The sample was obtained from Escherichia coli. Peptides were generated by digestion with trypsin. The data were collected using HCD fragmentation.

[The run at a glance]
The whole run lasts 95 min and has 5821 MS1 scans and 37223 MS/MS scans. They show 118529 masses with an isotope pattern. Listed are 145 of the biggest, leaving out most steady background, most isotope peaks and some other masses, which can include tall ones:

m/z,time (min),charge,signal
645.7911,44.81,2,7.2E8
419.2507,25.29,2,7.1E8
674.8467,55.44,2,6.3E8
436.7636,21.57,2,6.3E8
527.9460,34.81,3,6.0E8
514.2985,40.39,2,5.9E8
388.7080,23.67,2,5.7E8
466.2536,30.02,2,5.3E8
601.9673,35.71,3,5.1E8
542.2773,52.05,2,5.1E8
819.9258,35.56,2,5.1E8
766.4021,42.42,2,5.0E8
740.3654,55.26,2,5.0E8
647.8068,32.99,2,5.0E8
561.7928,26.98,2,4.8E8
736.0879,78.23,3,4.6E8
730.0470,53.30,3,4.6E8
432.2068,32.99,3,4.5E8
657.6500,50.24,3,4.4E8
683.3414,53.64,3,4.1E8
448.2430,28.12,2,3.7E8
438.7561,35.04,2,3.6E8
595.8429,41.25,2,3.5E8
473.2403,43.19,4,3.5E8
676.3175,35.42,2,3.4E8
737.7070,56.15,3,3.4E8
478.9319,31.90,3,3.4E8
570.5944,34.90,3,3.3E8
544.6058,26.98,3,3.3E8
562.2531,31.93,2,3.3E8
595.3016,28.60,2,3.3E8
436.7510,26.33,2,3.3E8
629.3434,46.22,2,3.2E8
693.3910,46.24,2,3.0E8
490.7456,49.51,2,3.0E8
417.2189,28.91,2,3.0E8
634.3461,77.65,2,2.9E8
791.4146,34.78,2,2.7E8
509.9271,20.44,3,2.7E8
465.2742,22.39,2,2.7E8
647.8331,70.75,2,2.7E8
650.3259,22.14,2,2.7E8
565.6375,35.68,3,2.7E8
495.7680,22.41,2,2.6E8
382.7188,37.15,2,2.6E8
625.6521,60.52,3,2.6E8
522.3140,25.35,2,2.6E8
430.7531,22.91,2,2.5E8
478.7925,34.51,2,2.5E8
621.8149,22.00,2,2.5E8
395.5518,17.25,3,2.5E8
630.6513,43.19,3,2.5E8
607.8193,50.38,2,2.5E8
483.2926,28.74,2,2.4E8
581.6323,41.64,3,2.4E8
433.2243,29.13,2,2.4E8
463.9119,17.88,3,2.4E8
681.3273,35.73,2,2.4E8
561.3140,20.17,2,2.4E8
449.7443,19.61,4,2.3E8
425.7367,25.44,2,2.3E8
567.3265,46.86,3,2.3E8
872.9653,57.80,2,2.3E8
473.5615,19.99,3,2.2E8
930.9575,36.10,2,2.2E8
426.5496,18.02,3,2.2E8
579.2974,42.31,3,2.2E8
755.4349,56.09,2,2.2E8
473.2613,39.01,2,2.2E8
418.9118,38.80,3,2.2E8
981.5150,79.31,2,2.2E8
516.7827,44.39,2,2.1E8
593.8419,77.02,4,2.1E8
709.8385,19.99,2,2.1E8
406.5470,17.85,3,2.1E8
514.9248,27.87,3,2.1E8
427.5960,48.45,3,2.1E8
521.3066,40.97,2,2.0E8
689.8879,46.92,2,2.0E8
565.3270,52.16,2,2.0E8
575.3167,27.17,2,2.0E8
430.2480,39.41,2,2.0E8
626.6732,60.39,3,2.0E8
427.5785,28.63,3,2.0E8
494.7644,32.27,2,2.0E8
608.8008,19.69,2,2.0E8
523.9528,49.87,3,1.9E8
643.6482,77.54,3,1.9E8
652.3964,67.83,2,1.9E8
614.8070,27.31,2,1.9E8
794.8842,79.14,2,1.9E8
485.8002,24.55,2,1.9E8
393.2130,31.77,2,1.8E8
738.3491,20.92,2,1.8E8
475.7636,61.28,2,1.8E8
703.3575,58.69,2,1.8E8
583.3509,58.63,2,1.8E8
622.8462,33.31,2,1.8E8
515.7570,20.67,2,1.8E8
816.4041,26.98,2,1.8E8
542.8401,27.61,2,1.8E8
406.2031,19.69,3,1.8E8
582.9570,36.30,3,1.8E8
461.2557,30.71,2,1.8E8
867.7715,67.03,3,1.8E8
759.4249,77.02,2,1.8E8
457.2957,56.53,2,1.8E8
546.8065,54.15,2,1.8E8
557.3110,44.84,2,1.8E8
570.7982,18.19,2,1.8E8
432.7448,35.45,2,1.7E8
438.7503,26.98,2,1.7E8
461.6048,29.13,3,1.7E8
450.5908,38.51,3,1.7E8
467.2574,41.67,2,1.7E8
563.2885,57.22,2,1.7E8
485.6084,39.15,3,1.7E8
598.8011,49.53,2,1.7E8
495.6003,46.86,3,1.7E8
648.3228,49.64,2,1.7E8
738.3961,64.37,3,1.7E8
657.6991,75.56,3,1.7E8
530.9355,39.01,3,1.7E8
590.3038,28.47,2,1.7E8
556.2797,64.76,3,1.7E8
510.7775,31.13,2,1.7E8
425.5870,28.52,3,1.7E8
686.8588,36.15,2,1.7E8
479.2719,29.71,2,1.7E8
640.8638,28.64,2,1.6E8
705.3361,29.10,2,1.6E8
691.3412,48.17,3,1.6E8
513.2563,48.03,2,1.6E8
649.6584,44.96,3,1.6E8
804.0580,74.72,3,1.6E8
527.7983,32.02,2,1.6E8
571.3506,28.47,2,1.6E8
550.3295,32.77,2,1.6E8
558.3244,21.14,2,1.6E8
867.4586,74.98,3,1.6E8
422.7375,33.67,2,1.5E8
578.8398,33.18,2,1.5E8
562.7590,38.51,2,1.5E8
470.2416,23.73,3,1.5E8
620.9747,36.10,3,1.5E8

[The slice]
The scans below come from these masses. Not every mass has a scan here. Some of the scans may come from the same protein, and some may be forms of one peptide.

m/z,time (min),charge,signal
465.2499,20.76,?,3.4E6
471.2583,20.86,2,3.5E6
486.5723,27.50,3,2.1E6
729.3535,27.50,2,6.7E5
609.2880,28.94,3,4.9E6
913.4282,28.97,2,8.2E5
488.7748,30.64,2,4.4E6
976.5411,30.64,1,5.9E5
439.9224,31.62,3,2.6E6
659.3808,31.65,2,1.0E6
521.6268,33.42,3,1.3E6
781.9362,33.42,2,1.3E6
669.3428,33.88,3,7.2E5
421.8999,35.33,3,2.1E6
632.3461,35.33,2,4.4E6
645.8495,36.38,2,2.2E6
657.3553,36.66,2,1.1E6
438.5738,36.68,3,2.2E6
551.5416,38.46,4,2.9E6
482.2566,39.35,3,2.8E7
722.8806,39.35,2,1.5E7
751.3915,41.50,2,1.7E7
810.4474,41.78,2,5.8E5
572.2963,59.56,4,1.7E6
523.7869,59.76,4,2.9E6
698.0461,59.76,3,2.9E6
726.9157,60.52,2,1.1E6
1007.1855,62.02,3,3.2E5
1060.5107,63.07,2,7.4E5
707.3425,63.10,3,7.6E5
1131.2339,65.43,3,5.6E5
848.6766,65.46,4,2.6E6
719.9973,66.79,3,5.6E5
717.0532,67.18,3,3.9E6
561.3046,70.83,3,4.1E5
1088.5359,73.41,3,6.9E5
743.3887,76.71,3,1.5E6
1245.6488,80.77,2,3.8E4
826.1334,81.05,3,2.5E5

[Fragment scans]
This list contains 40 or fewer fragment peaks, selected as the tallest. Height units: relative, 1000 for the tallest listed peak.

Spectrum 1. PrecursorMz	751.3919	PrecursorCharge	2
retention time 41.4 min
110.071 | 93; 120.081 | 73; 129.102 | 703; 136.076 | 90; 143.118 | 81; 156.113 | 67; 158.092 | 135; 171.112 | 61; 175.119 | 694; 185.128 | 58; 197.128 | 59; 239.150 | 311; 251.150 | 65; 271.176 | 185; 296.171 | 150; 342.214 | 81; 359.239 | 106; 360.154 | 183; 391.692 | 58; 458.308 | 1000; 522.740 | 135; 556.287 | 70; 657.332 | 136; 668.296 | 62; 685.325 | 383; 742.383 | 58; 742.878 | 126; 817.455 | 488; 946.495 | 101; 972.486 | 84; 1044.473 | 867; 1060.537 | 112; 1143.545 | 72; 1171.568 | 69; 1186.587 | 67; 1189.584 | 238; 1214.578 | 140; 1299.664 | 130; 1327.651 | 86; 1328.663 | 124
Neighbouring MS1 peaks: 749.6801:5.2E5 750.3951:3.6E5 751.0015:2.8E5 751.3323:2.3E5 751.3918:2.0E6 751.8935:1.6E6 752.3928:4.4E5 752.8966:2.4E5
Shortlist:
1) [Carbamidomethyl]-VRENEPFDVALR	70%
2) none of these	30%
Labelled peaks:
120.08 → imm. F
129.10 → a1
143.12 → VA-CO internal
158.09 → y1-NH3
171.11 → VA internal
175.12 → y1
185.13 → AL internal
271.18 → y2-NH3
296.17 → b2-NH3
342.21 → y3-NH3
359.24 → y3
360.15 → PFD internal
391.69 → b6^2+
458.31 → y4
522.74 → b8^2+
556.29 → b4
657.33 → a5
668.30 → b5-NH3
685.33 → b5
742.38 → prec-H2O^2+
742.88 → prec-NH3^2+
817.46 → y7
946.50 → y8
1044.47 → b8
1060.54 → y9
1143.55 → b9
1171.57 → y10-H2O
1186.59 → a10
1189.58 → y10
1214.58 → b10
1299.66 → a11
1327.65 → b11
1328.66 → y11-NH3

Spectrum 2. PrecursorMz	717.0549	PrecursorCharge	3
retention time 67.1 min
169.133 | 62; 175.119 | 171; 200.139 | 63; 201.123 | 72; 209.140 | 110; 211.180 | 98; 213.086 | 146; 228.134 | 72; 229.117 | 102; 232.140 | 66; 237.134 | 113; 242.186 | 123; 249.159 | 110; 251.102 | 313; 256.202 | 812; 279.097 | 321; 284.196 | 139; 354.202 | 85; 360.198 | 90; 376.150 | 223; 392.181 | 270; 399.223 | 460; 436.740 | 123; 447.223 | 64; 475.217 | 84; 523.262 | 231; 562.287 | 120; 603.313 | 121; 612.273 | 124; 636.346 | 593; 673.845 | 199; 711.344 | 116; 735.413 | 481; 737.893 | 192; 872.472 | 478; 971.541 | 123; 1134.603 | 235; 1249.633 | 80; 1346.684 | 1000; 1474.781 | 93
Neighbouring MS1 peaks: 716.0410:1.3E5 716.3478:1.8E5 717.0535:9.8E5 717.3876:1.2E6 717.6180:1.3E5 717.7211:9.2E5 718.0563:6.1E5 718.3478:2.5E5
Shortlist:
1) [Carbamidomethyl]-ILDYIKPDYVHVLYQGR	75%
2) none of these	25%
Labelled peaks:
175.12 → y1
201.12 → LD-CO internal
209.14 → VH-CO internal
213.09 → PD internal
229.12 → LD internal
232.14 → y2
237.13 → VH internal
242.19 → IK internal
251.10 → DY-CO internal
256.20 → a2
279.10 → DY internal
284.20 → b2
360.20 → y3
376.15 → PDY internal
392.18 → LDY internal
399.22 → b3
436.74 → y7^2+
475.22 → PDYV internal
523.26 → y4
562.29 → b4
612.27 → PDYVH internal
636.35 → y5
673.85 → y11^2+
711.34 → PDYVHV internal
735.41 → y6
737.89 → y12^2+
872.47 → y7
971.54 → y8
1134.60 → y9
1249.63 → y10
1346.68 → y11
1474.78 → y12

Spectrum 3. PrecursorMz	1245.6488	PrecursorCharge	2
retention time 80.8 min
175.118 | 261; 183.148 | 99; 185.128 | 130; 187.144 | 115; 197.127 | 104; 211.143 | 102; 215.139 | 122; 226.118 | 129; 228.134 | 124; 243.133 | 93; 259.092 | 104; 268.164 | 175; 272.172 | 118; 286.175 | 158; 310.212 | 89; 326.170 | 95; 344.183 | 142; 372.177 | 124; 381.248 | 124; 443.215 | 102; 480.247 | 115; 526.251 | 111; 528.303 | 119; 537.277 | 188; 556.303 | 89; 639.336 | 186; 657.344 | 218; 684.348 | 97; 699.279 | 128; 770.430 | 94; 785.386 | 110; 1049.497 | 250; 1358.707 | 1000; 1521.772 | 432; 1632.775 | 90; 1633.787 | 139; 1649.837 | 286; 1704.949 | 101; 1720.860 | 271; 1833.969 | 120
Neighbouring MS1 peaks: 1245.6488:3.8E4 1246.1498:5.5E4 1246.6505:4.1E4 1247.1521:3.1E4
Shortlist:
1) AITIEELAQYPLVTYTFGFTGR	99%
Labelled peaks:
175.12 → y1
183.15 → PL-CO internal
185.13 → b2
187.14 → IT-CO internal
197.13 → IT-H2O internal
211.14 → PL internal
215.14 → IT internal
243.13 → IE internal
259.09 → EE internal
268.16 → b3-H2O
286.18 → b3
310.21 → PLV internal
326.17 → TIE-H2O internal
344.18 → TIE internal
372.18 → IEE internal
381.25 → b4-H2O
443.22 → EELA internal
480.25 → y4
528.30 → b5
537.28 → y5
639.34 → b6-H2O
657.34 → b6
684.35 → y6
770.43 → b7
785.39 → y7
1049.50 → y9
1358.71 → y12
1521.77 → y13
1632.78 → y14-NH3
1633.79 → y14-NH3 isotope
1649.84 → y14
1720.86 → y15
1833.97 → y16

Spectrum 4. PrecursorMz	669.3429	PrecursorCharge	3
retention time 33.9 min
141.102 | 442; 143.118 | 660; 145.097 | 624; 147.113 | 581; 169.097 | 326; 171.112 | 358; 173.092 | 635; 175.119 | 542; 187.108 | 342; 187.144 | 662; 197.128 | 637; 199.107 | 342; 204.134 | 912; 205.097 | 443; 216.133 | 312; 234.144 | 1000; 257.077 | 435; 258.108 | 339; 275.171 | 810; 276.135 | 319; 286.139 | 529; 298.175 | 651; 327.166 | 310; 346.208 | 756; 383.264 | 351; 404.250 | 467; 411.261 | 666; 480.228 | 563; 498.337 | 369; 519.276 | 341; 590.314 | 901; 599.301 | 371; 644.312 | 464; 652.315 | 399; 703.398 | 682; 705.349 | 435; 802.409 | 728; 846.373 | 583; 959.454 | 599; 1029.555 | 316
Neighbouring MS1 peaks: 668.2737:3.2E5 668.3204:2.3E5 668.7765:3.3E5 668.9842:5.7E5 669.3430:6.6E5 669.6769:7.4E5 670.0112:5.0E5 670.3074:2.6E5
Shortlist:
1) VSLHMHQGSPTQIADAVSK	99%
Labelled peaks:
147.11 → y1
169.10 → b2-H2O
187.11 → b2
216.13 → y2-H2O
234.14 → y2
258.11 → ADA internal
286.14 → SPT internal
327.17 → PTQ internal
404.25 → y4
480.23 → b9-H2O^2+
519.28 → y5
590.31 → y6
652.32 → b12^2+
703.40 → y7
705.35 → b6
959.45 → b9-H2O
1029.56 → y10

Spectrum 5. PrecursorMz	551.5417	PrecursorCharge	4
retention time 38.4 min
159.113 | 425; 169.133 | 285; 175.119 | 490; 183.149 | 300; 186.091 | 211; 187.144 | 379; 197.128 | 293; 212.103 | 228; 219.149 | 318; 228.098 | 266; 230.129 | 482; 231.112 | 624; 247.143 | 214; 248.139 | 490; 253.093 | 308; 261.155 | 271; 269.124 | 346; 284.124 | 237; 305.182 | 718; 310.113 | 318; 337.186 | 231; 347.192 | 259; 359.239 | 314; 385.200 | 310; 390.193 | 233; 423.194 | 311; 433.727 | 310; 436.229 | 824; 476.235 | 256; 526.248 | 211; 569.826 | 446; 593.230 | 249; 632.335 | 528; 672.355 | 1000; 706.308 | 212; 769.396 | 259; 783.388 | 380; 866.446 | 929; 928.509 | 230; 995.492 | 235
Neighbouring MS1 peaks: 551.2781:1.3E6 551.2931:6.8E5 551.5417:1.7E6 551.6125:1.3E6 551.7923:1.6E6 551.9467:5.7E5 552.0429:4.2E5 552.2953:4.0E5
Shortlist:
1) GSTLLGHDPADPLKQPVEAEK selected as M+1	90%
Labelled peaks:
228.10 → b3-H2O
347.19 → y3
476.24 → y4
569.83 → y10^2+
672.36 → y6
783.39 → y7-NH3
928.51 → y8

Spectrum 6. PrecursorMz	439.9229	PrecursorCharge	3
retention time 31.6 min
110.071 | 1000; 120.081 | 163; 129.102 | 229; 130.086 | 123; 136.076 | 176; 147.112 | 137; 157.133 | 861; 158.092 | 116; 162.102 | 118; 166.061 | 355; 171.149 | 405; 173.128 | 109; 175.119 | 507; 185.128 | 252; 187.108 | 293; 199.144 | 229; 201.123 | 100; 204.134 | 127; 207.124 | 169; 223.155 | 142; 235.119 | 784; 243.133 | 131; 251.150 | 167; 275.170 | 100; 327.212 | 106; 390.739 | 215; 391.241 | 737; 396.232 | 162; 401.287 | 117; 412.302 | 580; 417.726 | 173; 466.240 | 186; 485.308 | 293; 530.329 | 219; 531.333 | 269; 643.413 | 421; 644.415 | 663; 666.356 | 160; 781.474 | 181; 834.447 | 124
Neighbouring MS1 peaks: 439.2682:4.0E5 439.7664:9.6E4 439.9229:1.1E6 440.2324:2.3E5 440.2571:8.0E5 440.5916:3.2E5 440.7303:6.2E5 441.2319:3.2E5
Shortlist:
1) AIVVTPDHPLAGK	99%
Labelled peaks:
110.07 → imm. H
129.10 → y1-H2O
130.09 → y1-NH3
147.11 → y1
157.13 → a2
185.13 → b2
187.11 → y2-NH3
204.13 → y2
275.17 → y3
417.73 → y8^2+
485.31 → y5
834.45 → y8

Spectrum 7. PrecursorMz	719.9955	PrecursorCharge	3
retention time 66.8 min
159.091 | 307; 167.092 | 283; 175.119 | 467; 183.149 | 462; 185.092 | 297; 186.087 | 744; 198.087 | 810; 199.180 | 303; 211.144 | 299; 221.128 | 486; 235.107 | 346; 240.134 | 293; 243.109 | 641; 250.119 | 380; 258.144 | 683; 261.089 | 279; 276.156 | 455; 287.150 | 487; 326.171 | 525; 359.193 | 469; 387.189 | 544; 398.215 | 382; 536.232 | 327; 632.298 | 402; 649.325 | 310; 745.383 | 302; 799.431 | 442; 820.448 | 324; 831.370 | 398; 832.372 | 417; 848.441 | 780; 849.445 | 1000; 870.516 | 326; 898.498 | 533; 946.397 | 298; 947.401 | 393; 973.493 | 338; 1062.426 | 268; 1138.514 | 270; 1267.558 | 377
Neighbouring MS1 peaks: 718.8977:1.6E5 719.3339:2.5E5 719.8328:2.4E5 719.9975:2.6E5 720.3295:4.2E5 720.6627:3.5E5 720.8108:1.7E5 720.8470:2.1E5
Shortlist:
1) [Carbamidomethyl]-GQETLDRFDFQDLMEEK	35%
2) none of these	65%
Labelled peaks:
243.11 → b2
258.14 → y2-H2O
276.16 → y2
387.19 → y3-H2O
536.23 → y4
632.30 → y5-NH3
649.33 → y5

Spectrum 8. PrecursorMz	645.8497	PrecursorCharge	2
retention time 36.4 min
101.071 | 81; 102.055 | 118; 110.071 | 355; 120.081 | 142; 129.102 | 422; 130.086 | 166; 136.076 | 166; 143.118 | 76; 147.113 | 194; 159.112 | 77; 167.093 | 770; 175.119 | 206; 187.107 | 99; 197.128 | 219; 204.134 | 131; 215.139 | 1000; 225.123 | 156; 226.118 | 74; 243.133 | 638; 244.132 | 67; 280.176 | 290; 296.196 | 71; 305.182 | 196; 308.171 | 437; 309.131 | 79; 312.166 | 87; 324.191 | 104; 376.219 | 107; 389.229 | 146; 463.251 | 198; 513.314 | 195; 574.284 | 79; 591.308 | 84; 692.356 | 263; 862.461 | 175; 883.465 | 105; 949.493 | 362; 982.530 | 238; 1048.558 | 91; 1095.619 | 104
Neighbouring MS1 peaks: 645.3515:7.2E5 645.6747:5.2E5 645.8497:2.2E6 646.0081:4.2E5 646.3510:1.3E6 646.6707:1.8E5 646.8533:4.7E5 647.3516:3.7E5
Shortlist:
1) ELVSGLTQSATGK	99%
Labelled peaks:
101.07 → imm. Q
102.06 → a1
129.10 → y1-H2O
130.09 → y1-NH3
147.11 → y1
187.11 → y2-NH3
204.13 → y2
215.14 → a2
225.12 → b2-H2O
243.13 → b2
305.18 → y3
324.19 → b3-H2O
376.22 → y4
463.25 → y5
574.28 → y6-NH3
591.31 → y6
692.36 → y7
862.46 → y9
949.49 → y10
1048.56 → y11

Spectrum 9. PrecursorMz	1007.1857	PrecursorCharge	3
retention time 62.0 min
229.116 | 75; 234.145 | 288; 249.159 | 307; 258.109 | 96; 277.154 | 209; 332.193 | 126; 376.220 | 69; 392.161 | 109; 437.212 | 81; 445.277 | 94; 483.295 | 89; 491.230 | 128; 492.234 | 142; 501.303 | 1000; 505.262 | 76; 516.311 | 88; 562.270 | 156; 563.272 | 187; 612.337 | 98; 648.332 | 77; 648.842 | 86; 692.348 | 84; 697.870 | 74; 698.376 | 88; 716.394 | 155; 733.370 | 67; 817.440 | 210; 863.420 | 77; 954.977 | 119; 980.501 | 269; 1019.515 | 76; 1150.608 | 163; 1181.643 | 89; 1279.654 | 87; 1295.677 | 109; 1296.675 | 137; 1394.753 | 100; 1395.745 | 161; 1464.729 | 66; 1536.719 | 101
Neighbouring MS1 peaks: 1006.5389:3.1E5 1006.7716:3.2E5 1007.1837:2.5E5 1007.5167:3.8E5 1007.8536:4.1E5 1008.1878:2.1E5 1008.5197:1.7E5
Shortlist:
1) YIVEVVNHNLNVSSTAEGLYTSQPGISK	90%
Labelled peaks:
229.12 → VE internal
234.15 → y2
249.16 → a2
258.11 → AEG internal
277.15 → b2
376.22 → b3
483.30 → y5-H2O
501.30 → y5
505.26 → b4
612.34 → y6-NH3
648.33 → b11^2+
697.87 → b12^2+
698.38 → y7-H2O
716.39 → y7
817.44 → b7
954.98 → b18-H2O^2+
980.50 → y9
1150.61 → y11
1181.64 → b10
1279.65 → y12
1295.68 → b11
1296.68 → b11 isotope
1394.75 → b12
1395.75 → b12 isotope
1464.73 → b13-NH3

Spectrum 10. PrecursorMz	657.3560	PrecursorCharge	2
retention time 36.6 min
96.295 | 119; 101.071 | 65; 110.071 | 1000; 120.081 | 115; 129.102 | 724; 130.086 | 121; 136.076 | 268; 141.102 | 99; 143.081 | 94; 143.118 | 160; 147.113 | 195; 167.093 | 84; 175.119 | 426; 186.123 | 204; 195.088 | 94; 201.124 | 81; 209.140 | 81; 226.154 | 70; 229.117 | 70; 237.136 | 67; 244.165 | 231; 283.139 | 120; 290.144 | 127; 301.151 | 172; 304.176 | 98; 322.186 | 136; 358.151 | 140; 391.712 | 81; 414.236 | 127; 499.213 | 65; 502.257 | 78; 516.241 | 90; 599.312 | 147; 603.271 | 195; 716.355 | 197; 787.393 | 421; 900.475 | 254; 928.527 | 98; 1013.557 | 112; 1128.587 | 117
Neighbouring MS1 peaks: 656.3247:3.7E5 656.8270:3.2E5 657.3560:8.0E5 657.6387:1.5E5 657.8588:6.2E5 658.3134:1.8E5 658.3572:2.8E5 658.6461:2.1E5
Shortlist:
1) GKDLLALSPEDR	99%
Labelled peaks:
175.12 → y1
186.12 → b2
283.14 → b3-H2O
290.14 → y2
301.15 → b3
414.24 → b4
499.21 → y4-NH3
516.24 → y4
603.27 → y5
716.36 → y6
787.39 → y7
900.48 → y8
1013.56 → y9
1128.59 → y10

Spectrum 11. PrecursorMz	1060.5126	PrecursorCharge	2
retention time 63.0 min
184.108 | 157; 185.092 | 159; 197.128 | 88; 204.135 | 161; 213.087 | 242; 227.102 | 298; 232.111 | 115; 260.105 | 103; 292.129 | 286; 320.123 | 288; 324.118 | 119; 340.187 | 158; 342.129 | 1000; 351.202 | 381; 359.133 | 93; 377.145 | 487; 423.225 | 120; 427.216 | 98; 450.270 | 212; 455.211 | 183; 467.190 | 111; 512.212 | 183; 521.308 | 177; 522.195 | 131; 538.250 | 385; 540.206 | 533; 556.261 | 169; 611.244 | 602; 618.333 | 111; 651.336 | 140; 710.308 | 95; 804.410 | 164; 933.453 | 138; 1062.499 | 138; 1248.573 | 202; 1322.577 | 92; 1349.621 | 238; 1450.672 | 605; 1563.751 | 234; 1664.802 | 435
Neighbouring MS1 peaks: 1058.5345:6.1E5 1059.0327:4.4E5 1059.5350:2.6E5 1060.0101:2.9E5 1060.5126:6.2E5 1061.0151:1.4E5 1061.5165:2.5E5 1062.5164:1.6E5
Shortlist:
1) DPEITITTWEEWNSNRK selected as M+1	99%
Labelled peaks:
185.09 → a2
213.09 → b2
227.10 → PE internal
324.12 → b3-H2O
340.19 → PEI internal
342.13 → b3
427.22 → a4
455.21 → b4
538.25 → b5-H2O
556.26 → b5
618.33 → y5
651.34 → b6-H2O
804.41 → y6
933.45 → y7
1062.50 → y8
1248.57 → y9
1349.62 → y10
1450.67 → y11
1563.75 → y12
1664.80 → y13

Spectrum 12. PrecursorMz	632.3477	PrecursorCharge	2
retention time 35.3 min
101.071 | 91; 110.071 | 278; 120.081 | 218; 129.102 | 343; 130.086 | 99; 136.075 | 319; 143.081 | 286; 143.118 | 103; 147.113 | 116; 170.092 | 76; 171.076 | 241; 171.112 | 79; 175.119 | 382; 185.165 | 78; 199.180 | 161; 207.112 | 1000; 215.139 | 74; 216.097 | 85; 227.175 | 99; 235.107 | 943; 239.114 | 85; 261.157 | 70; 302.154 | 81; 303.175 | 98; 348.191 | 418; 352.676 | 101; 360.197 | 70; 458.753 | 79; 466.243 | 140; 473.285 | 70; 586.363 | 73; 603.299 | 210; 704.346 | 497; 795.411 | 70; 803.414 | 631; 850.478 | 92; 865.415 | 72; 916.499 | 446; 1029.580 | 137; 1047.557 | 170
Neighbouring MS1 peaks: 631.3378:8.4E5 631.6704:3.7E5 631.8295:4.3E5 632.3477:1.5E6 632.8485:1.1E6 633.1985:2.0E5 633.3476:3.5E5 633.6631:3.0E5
Shortlist:
1) SFIIVTHYQR	99%
Labelled peaks:
101.07 → imm. Q
110.07 → imm. H
120.08 → imm. F
136.08 → imm. Y
175.12 → y1
199.18 → II-CO internal
207.11 → a2
227.18 → II internal
235.11 → b2
239.11 → TH internal
303.18 → y2
348.19 → b3
352.68 → y5^2+
458.75 → y7^2+
466.24 → y3
603.30 → y4
704.35 → y5
803.41 → y6
916.50 → y7
1029.58 → y8

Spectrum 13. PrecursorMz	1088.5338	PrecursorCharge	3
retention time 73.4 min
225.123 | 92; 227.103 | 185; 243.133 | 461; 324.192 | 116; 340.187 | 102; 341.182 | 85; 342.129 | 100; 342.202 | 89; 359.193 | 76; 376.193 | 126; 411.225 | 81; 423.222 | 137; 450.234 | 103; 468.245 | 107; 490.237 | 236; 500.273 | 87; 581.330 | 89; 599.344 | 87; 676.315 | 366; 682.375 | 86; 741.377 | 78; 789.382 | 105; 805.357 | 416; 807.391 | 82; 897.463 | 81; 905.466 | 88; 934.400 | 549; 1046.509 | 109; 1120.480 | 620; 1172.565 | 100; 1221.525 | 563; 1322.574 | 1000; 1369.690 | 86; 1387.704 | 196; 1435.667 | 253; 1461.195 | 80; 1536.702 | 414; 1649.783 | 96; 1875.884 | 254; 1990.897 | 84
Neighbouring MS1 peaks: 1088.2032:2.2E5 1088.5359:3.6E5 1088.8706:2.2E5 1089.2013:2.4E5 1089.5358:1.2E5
Shortlist:
1) ELVSGLTQSATGKDPEITITTWEEWNSNR selected as M+1	99%
Labelled peaks:
225.12 → b2-H2O
227.10 → PE internal
243.13 → b2
324.19 → b3-H2O
340.19 → PEI internal
341.18 → KDP internal
342.13 → DPE internal
342.20 → b3
359.19 → SGLT internal
376.19 → y3
411.23 → b4-H2O
468.25 → b5-H2O
490.24 → y4
581.33 → b6-H2O
599.34 → b6
676.32 → y5
682.38 → b7-H2O
805.36 → y6
897.46 → b9-H2O
905.47 → b18-H2O^2+
934.40 → y7
1120.48 → y8
1221.53 → y9
1322.57 → y10
1369.69 → b14-H2O
1387.70 → b14
1435.67 → y11
1461.20 → y26^2+
1536.70 → y12
1649.78 → y13
1875.88 → y15
1990.90 → y16

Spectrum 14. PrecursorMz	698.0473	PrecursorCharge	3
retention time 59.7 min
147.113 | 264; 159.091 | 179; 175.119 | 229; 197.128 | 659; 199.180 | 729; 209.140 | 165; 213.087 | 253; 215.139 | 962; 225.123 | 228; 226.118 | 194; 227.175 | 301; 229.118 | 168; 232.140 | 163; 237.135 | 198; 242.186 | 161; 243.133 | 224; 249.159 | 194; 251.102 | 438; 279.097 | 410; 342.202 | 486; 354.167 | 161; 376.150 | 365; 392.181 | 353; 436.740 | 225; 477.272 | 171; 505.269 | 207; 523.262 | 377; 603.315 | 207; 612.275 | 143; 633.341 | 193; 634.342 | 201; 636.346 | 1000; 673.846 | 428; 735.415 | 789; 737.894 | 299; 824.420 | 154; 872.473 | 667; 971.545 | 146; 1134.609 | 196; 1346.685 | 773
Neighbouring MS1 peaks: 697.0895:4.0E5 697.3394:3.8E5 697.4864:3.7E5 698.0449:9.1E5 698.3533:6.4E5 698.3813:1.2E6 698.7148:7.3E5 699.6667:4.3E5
Shortlist:
1) ILDYIKPDYVHVLYQGR	99%
Labelled peaks:
175.12 → y1
199.18 → a2
209.14 → VH-CO internal
213.09 → PD internal
227.18 → b2
229.12 → LD internal
232.14 → y2
237.14 → VH internal
242.19 → IK internal
251.10 → DY-CO internal
279.10 → DY internal
342.20 → b3
376.15 → PDY internal
392.18 → LDY internal
436.74 → y7^2+
477.27 → a4
505.27 → b4
523.26 → y4
612.28 → PDYVH internal
636.35 → y5
673.85 → y11^2+
735.42 → y6
737.89 → y12^2+
872.47 → y7
971.55 → y8
1134.61 → y9
1346.69 → y11

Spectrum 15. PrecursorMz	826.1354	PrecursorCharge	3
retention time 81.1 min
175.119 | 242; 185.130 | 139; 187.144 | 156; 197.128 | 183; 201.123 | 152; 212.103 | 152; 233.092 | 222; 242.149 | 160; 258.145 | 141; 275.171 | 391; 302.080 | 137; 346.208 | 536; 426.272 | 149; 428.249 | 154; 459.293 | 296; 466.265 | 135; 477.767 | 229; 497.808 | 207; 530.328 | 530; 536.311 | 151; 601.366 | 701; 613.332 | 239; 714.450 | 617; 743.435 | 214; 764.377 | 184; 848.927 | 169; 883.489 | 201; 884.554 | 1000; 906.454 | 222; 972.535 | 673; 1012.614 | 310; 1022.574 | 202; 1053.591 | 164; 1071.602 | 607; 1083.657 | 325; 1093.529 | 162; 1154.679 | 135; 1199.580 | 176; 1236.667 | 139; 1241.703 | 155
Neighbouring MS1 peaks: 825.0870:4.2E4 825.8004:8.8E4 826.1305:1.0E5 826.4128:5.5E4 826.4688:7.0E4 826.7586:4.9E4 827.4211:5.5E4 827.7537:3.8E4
Shortlist: no confident match

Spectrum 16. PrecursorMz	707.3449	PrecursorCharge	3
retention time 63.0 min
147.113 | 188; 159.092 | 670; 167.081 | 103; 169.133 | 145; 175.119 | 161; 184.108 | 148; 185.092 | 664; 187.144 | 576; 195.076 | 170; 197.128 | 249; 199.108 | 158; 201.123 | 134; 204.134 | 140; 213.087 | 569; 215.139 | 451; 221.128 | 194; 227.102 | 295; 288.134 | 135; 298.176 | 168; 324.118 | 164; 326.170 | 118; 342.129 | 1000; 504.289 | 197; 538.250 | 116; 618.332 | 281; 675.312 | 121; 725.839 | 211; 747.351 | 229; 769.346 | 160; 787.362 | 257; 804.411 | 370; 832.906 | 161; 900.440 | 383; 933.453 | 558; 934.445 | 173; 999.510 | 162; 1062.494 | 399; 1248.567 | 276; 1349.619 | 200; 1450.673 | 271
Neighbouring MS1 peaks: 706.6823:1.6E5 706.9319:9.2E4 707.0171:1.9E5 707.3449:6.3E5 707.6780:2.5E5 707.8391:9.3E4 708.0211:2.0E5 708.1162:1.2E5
Shortlist:
1) DPEITITTWEEWNSNRK selected as M+1	99%
Labelled peaks:
147.11 → y1
159.09 → imm. W
185.09 → a2
187.14 → IT-CO internal
195.08 → b2-H2O
197.13 → IT-H2O internal
199.11 → PE-CO internal
213.09 → b2
215.14 → IT internal
227.10 → PE internal
288.13 → TW internal
324.12 → b3-H2O
342.13 → b3
504.29 → y4
538.25 → b5-H2O
618.33 → y5
675.31 → y10^2+
725.84 → y11^2+
804.41 → y6
832.91 → y13^2+
933.45 → y7
1062.49 → y8
1248.57 → y9
1349.62 → y10
1450.67 → y11

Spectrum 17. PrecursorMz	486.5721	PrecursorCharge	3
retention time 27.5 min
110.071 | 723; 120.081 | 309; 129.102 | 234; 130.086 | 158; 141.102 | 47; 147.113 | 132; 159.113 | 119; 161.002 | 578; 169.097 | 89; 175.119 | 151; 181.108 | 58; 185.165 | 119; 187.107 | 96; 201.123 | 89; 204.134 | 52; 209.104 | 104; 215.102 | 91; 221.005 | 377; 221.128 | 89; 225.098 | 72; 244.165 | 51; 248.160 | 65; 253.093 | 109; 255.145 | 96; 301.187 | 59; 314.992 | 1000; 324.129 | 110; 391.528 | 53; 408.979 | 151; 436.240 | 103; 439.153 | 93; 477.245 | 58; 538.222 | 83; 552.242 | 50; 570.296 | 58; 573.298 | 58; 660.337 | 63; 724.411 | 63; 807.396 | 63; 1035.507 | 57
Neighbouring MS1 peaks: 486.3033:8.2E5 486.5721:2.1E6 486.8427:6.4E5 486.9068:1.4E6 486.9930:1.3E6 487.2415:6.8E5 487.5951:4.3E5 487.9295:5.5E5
Shortlist:
1) VDAHDIFSHSTTK	99%
Labelled peaks:
110.07 → imm. H
120.08 → imm. F
129.10 → y1-H2O
130.09 → y1-NH3
147.11 → y1
187.11 → a2
215.10 → b2
248.16 → y2
324.13 → DAH internal
391.53 → y10^3+
436.24 → y4
439.15 → DAHD internal
538.22 → b5
573.30 → y5
807.40 → y7
1035.51 → y9

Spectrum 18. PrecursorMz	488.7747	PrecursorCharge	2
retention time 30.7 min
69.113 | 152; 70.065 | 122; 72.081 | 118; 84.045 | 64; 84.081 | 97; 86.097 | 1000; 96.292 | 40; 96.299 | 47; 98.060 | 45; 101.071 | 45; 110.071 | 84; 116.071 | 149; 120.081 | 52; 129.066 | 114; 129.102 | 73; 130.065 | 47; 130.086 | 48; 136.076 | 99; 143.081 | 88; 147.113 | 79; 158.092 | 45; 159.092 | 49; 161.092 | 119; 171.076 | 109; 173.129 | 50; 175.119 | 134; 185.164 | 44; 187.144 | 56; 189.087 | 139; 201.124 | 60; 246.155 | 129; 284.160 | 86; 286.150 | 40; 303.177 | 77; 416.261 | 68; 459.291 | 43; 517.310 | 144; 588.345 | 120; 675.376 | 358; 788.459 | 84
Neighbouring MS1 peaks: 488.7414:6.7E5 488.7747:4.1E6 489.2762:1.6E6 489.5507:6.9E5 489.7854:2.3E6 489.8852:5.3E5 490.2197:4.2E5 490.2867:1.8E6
Shortlist:
1) STLSATLAGR	99%
Labelled peaks:
86.10 → imm. L/I
101.07 → AG-CO internal
129.07 → AG internal
158.09 → y1-NH3
161.09 → a2
171.08 → b2-H2O
173.13 → LS-CO internal
175.12 → y1
189.09 → b2
201.12 → LS internal
284.16 → b3-H2O
286.15 → y3-NH3
303.18 → y3
416.26 → y4
517.31 → y5
588.35 → y6
675.38 → y7
788.46 → y8

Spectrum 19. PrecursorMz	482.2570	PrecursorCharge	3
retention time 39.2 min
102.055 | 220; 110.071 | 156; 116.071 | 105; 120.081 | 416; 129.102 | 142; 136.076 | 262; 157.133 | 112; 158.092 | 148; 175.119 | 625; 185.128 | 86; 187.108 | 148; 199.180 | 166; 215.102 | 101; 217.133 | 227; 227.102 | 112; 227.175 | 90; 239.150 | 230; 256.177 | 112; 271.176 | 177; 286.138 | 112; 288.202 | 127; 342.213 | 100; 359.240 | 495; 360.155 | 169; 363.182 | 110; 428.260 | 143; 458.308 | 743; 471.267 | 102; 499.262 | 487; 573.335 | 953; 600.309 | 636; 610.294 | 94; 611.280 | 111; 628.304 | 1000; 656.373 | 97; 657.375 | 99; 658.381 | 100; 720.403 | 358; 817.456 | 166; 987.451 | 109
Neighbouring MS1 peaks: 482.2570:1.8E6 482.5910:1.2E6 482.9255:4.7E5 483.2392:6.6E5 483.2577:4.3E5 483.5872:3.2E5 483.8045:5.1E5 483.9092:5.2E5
Shortlist:
1) VRENEPFDVALR	99%
Labelled peaks:
102.06 → imm. E
120.08 → b2-NH3^2+
157.13 → AL-CO internal
158.09 → y1-NH3
175.12 → y1
185.13 → AL internal
187.11 → DV-CO internal
215.10 → DV internal
227.10 → EP internal
239.15 → b2-NH3
256.18 → b2
271.18 → y2-NH3
286.14 → DVA internal
288.20 → y2
342.21 → y3-NH3
359.24 → y3
360.16 → PFD internal
363.18 → b6^2+
458.31 → y4
471.27 → a4
499.26 → b4
573.34 → y5
600.31 → a5
610.29 → b5-H2O
611.28 → b5-NH3
628.30 → b5
720.40 → y6
817.46 → y7
987.45 → b8

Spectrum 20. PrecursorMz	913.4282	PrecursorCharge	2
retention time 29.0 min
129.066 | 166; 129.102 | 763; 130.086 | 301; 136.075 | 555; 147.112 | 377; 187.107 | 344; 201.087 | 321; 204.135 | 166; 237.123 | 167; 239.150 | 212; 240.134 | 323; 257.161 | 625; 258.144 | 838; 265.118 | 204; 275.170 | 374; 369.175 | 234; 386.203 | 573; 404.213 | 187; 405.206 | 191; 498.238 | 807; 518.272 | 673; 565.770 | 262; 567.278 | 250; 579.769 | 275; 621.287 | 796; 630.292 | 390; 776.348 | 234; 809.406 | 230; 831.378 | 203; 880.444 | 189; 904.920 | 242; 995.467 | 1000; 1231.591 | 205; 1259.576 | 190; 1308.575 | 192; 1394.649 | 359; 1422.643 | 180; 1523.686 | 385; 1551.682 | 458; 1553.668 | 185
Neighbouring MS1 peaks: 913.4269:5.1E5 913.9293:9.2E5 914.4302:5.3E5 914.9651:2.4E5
Shortlist:
1) DVFRPGHADYTYEQK	99%
Labelled peaks:
129.10 → y1-H2O
130.09 → y1-NH3
136.08 → imm. Y
147.11 → y1
187.11 → a2
237.12 → YT-CO internal
257.16 → y2-H2O
258.14 → y2-NH3
265.12 → YT internal
275.17 → y2
386.20 → y3-H2O
404.21 → y3
405.21 → b7^2+
498.24 → b9^2+
518.27 → b4
567.28 → y4
579.77 → b10^2+
621.29 → b11-H2O^2+
630.29 → b11^2+
776.35 → b13^2+
809.41 → b7
880.44 → b8
904.92 → prec-NH3^2+
995.47 → b9
1231.59 → a11
1259.58 → b11
1308.58 → y11
1394.65 → a12
1422.64 → b12
1523.69 → a13
1551.68 → b13

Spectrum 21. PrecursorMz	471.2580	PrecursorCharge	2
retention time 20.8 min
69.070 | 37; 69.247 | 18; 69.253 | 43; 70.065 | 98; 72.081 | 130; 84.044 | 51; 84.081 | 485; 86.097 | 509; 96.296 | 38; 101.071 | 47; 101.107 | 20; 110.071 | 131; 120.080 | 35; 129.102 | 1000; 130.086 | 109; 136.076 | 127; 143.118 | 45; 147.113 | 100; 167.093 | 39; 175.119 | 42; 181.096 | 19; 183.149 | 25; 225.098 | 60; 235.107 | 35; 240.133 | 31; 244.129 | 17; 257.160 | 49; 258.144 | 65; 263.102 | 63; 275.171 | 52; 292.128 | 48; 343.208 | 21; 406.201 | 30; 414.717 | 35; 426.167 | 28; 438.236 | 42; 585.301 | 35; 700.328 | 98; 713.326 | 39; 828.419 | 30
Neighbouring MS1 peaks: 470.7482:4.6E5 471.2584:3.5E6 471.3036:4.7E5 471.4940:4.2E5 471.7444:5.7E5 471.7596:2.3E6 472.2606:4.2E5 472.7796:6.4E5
Shortlist:
1) IKDFYQK	99%
Labelled peaks:
84.04 → imm. Q-NH3
84.08 → imm. K-NH3
86.10 → imm. L/I
101.07 → imm. Q
101.11 → imm. K
120.08 → imm. F
129.10 → y1-H2O
130.09 → y1-NH3
136.08 → imm. Y
147.11 → y1
244.13 → b4-NH3^2+
257.16 → y2-H2O
258.14 → y2-NH3
275.17 → y2
406.20 → y6-NH3^2+
414.72 → y6^2+
426.17 → DFY internal
438.24 → y3
585.30 → y4
700.33 → y5
828.42 → y6

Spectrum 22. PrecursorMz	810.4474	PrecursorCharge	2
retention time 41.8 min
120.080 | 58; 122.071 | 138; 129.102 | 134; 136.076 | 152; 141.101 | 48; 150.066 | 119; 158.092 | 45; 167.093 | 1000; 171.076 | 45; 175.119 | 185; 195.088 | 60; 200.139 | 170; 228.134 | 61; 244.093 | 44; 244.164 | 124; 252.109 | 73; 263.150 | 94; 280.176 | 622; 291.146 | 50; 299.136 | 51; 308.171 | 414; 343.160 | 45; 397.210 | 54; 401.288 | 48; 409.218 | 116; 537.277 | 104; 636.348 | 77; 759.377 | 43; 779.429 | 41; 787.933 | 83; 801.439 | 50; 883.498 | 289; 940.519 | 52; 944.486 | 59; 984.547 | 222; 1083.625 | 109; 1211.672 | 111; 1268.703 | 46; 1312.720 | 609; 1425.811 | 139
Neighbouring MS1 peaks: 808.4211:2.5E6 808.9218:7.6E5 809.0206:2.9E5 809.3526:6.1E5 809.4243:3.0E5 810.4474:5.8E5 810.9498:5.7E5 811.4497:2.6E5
Shortlist:
1) H[Carbamidomethyl]LTQVTPAGQEIIR	65%
2) [Carbamidomethyl]-HLTQVTPAGQEIIR	25%
Labelled peaks for the leading candidate:
158.09 → y1-NH3
167.09 → a1
175.12 → y1
200.14 → QV-CO internal
228.13 → QV internal
280.18 → a2
308.17 → b2
401.29 → y3
409.22 → b3
537.28 → b4
636.35 → b5
801.44 → prec-H2O^2+
883.50 → y8
944.49 → b9-H2O
984.55 → y9
1083.63 → y10
1211.67 → y11
1312.72 → y12
1425.81 → y13

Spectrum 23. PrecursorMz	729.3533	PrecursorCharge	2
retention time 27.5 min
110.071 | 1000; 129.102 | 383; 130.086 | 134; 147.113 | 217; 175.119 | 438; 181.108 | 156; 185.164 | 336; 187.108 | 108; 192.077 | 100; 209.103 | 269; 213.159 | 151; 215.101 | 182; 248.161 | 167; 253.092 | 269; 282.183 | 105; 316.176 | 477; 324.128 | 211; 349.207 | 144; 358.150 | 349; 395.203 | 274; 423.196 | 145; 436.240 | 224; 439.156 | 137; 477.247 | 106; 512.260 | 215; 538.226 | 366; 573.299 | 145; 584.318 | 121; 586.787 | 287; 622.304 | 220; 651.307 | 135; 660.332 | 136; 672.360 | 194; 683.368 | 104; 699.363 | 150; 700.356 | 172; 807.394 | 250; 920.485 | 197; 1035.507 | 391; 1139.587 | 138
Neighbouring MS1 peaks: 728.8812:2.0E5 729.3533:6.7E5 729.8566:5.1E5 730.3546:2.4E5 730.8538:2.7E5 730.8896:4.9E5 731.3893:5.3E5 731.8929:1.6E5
The same neutral mass as scan 17, in a different charge state and at about the same time. The peaks in common include scan 17's b2, b5, y1, y2, y4, y5, y7 and y9.
Shortlist:
1) VDAHDIFSHSTTK	99%
Labelled peaks:
110.07 → imm. H
129.10 → y1-H2O
130.09 → y1-NH3
147.11 → y1
181.11 → AH-CO internal
187.11 → a2
209.10 → AH internal
215.10 → b2
248.16 → y2
253.09 → HD internal
324.13 → DAH internal
349.21 → y3
395.20 → y7-H2O^2+
423.20 → b4
436.24 → y4
439.16 → DAHD internal
538.23 → b5
573.30 → y5
586.79 → y10^2+
622.30 → y11^2+
651.31 → b6
660.33 → y6
807.39 → y7
920.49 → y8
1035.51 → y9

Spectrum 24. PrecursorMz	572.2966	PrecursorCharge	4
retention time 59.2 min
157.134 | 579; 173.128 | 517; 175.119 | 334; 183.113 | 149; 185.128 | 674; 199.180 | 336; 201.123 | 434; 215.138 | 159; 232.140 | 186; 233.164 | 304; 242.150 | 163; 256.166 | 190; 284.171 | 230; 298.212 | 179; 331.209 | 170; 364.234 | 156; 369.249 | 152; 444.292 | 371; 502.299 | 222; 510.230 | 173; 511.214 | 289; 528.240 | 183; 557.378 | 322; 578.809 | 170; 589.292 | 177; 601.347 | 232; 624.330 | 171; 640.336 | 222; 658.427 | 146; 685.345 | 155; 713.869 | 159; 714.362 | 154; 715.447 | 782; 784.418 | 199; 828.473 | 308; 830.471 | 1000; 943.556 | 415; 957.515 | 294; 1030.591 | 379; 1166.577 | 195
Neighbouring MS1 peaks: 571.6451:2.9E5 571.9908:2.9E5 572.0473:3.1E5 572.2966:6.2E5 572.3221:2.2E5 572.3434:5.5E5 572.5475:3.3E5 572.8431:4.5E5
Shortlist: unassigned

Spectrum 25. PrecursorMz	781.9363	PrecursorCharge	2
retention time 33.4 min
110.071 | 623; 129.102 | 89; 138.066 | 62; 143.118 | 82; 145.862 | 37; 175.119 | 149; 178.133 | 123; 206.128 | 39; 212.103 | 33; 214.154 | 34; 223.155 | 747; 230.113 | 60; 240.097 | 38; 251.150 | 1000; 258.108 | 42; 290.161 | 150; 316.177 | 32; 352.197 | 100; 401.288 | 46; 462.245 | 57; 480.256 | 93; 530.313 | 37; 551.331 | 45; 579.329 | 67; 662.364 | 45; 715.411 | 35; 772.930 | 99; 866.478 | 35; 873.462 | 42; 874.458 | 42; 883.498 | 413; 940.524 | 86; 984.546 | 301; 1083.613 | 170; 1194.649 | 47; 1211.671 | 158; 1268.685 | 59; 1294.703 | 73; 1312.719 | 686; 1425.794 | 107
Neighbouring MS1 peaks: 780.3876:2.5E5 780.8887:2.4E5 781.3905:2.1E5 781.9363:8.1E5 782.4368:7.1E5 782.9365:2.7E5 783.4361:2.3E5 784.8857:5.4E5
Shortlist:
1) HLTQVTPAGQEIIR	99%
Labelled peaks:
110.07 → imm. H
175.12 → y1
212.10 → TQ-H2O internal
223.16 → a2
230.11 → TQ internal
240.10 → QE-H2O internal
251.15 → b2
258.11 → QE internal
352.20 → b3
401.29 → y3
462.25 → b4-H2O
480.26 → b4
551.33 → a5
579.33 → b5
662.36 → b6-H2O
715.41 → y6
772.93 → prec-H2O^2+
866.48 → y8-NH3
883.50 → y8
984.55 → y9
1083.61 → y10
1194.65 → y11-NH3
1211.67 → y11
1294.70 → y12-H2O
1312.72 → y12
1425.79 → y13

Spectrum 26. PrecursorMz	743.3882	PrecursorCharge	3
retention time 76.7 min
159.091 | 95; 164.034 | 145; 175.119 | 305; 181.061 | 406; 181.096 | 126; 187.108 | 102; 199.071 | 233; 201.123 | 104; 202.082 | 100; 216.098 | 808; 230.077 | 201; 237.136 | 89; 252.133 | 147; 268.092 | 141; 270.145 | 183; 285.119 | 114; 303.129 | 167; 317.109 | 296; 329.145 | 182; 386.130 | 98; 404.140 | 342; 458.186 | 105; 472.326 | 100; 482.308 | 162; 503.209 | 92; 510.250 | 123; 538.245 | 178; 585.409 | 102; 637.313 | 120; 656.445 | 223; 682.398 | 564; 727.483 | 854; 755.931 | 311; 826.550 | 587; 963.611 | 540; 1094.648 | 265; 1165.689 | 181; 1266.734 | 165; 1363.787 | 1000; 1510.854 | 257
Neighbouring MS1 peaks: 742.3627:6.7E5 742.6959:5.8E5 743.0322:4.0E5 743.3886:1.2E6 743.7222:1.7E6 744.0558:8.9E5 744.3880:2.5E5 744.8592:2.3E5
Shortlist:
1) SQSSNDVFPTAMHVAALLALR	99%
Labelled peaks:
175.12 → y1
199.07 → b2-NH3
202.08 → SN internal
216.10 → b2
230.08 → ND internal
237.14 → HV internal
252.13 → PTA-H2O internal
270.15 → PTA internal
285.12 → b3-H2O
303.13 → b3
317.11 → SND internal
329.15 → NDV internal
404.14 → SSND internal
472.33 → y4
482.31 → y9^2+
538.25 → PTAMH internal
585.41 → y5
637.31 → PTAMHV internal
656.45 → y6
682.40 → y13^2+
727.48 → y7
755.93 → y14^2+
826.55 → y8
963.61 → y9
1094.65 → y10
1165.69 → y11
1266.73 → y12
1363.79 → y13
1510.85 → y14

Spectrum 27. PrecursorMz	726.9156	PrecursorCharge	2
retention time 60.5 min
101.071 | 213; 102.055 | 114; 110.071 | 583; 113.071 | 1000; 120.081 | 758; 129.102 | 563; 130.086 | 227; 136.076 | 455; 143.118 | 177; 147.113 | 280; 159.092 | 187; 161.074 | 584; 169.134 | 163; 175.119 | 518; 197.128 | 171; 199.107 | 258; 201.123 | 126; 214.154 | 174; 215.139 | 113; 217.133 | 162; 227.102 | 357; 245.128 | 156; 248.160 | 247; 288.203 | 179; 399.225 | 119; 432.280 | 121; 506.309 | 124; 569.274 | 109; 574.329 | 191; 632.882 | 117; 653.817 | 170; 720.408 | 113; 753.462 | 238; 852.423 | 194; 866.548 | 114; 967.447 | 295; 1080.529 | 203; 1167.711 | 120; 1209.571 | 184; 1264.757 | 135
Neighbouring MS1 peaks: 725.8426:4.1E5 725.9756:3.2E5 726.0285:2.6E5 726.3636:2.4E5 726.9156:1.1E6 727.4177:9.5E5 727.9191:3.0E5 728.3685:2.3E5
Shortlist:
1) [Carbamidomethyl]-MPTSLIHALALTK	75%
2) M[Carbamidomethyl]PTSLIHALALTK	15%
Labelled peaks for the leading candidate:
110.07 → imm. H
129.10 → y1-H2O
130.09 → y1-NH3
147.11 → y1
161.07 → a1
248.16 → y2
399.23 → PTSL internal
432.28 → y4
569.27 → b5-H2O
632.88 → y12^2+
753.46 → y7
866.55 → y8
1167.71 → y11
1264.76 → y12

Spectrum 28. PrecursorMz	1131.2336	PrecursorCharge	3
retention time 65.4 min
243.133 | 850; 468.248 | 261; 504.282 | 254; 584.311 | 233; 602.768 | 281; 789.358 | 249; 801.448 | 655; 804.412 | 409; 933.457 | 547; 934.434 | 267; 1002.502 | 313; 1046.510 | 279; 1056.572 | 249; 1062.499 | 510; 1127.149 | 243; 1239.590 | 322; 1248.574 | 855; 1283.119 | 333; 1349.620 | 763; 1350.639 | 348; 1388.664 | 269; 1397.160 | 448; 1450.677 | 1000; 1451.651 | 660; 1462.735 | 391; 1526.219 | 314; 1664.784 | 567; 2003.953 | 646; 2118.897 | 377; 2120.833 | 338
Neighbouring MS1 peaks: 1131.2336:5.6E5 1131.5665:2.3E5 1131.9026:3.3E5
Shortlist:
1) ELVSGLTQSATGKDPEITITTWEEWNSNRK selected as M+1	85%
2) ELVSGLTQ[Deamidated]SATGKDPEITITTWEEWNSNRK	5%
Labelled peaks for the leading candidate:
243.13 → b2
468.25 → b5-H2O
504.28 → y4
804.41 → y6
933.46 → y7
1002.50 → y16^2+
1062.50 → y8
1248.57 → y9
1349.62 → y10
1450.68 → y11
1664.78 → y13
2003.95 → y16

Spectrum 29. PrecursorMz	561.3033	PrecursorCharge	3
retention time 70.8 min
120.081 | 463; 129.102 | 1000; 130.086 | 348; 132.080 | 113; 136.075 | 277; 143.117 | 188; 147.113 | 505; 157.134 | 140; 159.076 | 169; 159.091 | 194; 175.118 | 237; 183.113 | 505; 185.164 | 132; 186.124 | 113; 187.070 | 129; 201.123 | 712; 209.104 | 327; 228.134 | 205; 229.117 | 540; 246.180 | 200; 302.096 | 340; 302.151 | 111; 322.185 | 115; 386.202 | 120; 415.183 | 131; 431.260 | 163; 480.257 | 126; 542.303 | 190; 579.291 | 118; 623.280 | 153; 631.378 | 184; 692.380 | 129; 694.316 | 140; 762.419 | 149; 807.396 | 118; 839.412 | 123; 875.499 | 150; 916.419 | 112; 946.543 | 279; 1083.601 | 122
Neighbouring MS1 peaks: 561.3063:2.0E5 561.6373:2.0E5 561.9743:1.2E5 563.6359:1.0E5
Shortlist:
1) LDADIAHALMSINAVK	99%
Labelled peaks:
129.10 → y1-H2O
130.09 → y1-NH3
147.11 → y1
201.12 → a2
229.12 → b2
246.18 → y2
302.10 → DAD internal
322.19 → IAH internal
386.20 → SINA internal
415.18 → b4
431.26 → y4
542.30 → y10^2+
631.38 → y6
762.42 → y7
807.40 → b8
875.50 → y8
946.54 → y9
1083.60 → y10

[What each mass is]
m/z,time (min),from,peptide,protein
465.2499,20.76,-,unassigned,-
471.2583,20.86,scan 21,IKDFYQK,yhjJ
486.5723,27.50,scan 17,VDAHDIFSHSTTK,cysB
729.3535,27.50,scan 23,VDAHDIFSHSTTK,cysB
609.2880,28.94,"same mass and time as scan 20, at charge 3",DVFRPGHADYTYEQK,aroC
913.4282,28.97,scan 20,DVFRPGHADYTYEQK,aroC
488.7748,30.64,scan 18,STLSATLAGR,sufC
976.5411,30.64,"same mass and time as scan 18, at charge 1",STLSATLAGR,sufC
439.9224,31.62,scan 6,AIVVTPDHPLAGK,cysB
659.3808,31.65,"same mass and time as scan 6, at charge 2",AIVVTPDHPLAGK,cysB
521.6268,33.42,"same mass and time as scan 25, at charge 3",HLTQVTPAGQEIIR,cysB
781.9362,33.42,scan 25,HLTQVTPAGQEIIR,cysB
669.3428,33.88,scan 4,VSLHMHQGSPTQIADAVSK,cysB
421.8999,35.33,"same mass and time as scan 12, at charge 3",SFIIVTHYQR,sufC
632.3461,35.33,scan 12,SFIIVTHYQR,sufC
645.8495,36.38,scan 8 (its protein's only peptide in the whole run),ELVSGLTQSATGK,ydiZ (rests on one peptide)
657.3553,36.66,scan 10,GKDLLALSPEDR,sufC
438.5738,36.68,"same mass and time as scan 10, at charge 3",GKDLLALSPEDR,sufC
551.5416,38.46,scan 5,GSTLLGHDPADPLKQPVEAEK selected as M+1,yhjJ
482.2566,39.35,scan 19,VRENEPFDVALR,rpsU
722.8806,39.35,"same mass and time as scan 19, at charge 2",VRENEPFDVALR,rpsU
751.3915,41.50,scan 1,[Carbamidomethyl]-VRENEPFDVALR (uncertain),"rpsU, if the peptide is right"
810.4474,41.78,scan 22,H[Carbamidomethyl]LTQVTPAGQEIIR (site uncertain),cysB
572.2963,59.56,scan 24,unassigned,-
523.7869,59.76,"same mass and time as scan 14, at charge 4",ILDYIKPDYVHVLYQGR,sufC
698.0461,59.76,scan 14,ILDYIKPDYVHVLYQGR,sufC
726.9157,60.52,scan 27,[Carbamidomethyl]-MPTSLIHALALTK (site uncertain),fumC
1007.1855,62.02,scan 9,YIVEVVNHNLNVSSTAEGLYTSQPGISK,cysB
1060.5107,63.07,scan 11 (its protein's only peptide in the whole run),DPEITITTWEEWNSNRK selected as M+1,ydiZ (rests on one peptide)
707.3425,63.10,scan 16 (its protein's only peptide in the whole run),DPEITITTWEEWNSNRK selected as M+1,ydiZ (rests on one peptide)
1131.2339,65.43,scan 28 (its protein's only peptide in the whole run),ELVSGLTQSATGKDPEITITTWEEWNSNRK selected as M+1,ydiZ (rests on one peptide)
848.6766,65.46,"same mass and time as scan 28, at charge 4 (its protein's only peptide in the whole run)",ELVSGLTQSATGKDPEITITTWEEWNSNRK selected as M+1,ydiZ (rests on one peptide)
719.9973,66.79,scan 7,[Carbamidomethyl]-GQETLDRFDFQDLMEEK (only a guess),"sufC, if the peptide is right"
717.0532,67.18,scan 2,[Carbamidomethyl]-ILDYIKPDYVHVLYQGR (uncertain),"sufC, if the peptide is right"
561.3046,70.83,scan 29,LDADIAHALMSINAVK,aroC
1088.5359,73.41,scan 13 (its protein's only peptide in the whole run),ELVSGLTQSATGKDPEITITTWEEWNSNR selected as M+1,ydiZ (rests on one peptide)
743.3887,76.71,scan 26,SQSSNDVFPTAMHVAALLALR,fumC
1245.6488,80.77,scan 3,AITIEELAQYPLVTYTFGFTGR,cysB
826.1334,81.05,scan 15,unassigned,-

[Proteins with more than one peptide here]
- Scans 3, 4, 6, 9, 17, 22, 23 and 25: 6 peptides of HTH-type transcriptional regulator CysB (cysB, P0A9F5). These scans cover residues 8-35, 55-68, 122-140, 169-181, 183-204 and 259-271 of its 324 residues.
- Scans 5 and 21: 2 peptides of Protein YhjJ (yhjJ, P37648). These scans cover residues 184-211 of its 498 residues.
- Scans 8, 11, 13, 16 and 28: 4 peptides of Uncharacterized protein YdiZ (ydiZ, P64480). These scans cover residues 67-96 of its 96 residues.
- Scans 10, 12, 14 and 18: 4 peptides of Probable ATP-dependent transporter SufC (sufC, P77499). These scans cover residues 41-50, 64-75 and 197-223 of its 248 residues. Scans 2 and 7 may belong here too.
- Scans 20 and 29: 2 peptides of Chorismate synthase (aroC, P63610). These scans cover residues 100-114 and 226-241 of its 361 residues.
- Scans 26 and 27: 2 peptides of Fumarate hydratase class II (fumC, Q8X769). These scans cover residues 40-52 and 137-157 of its 467 residues.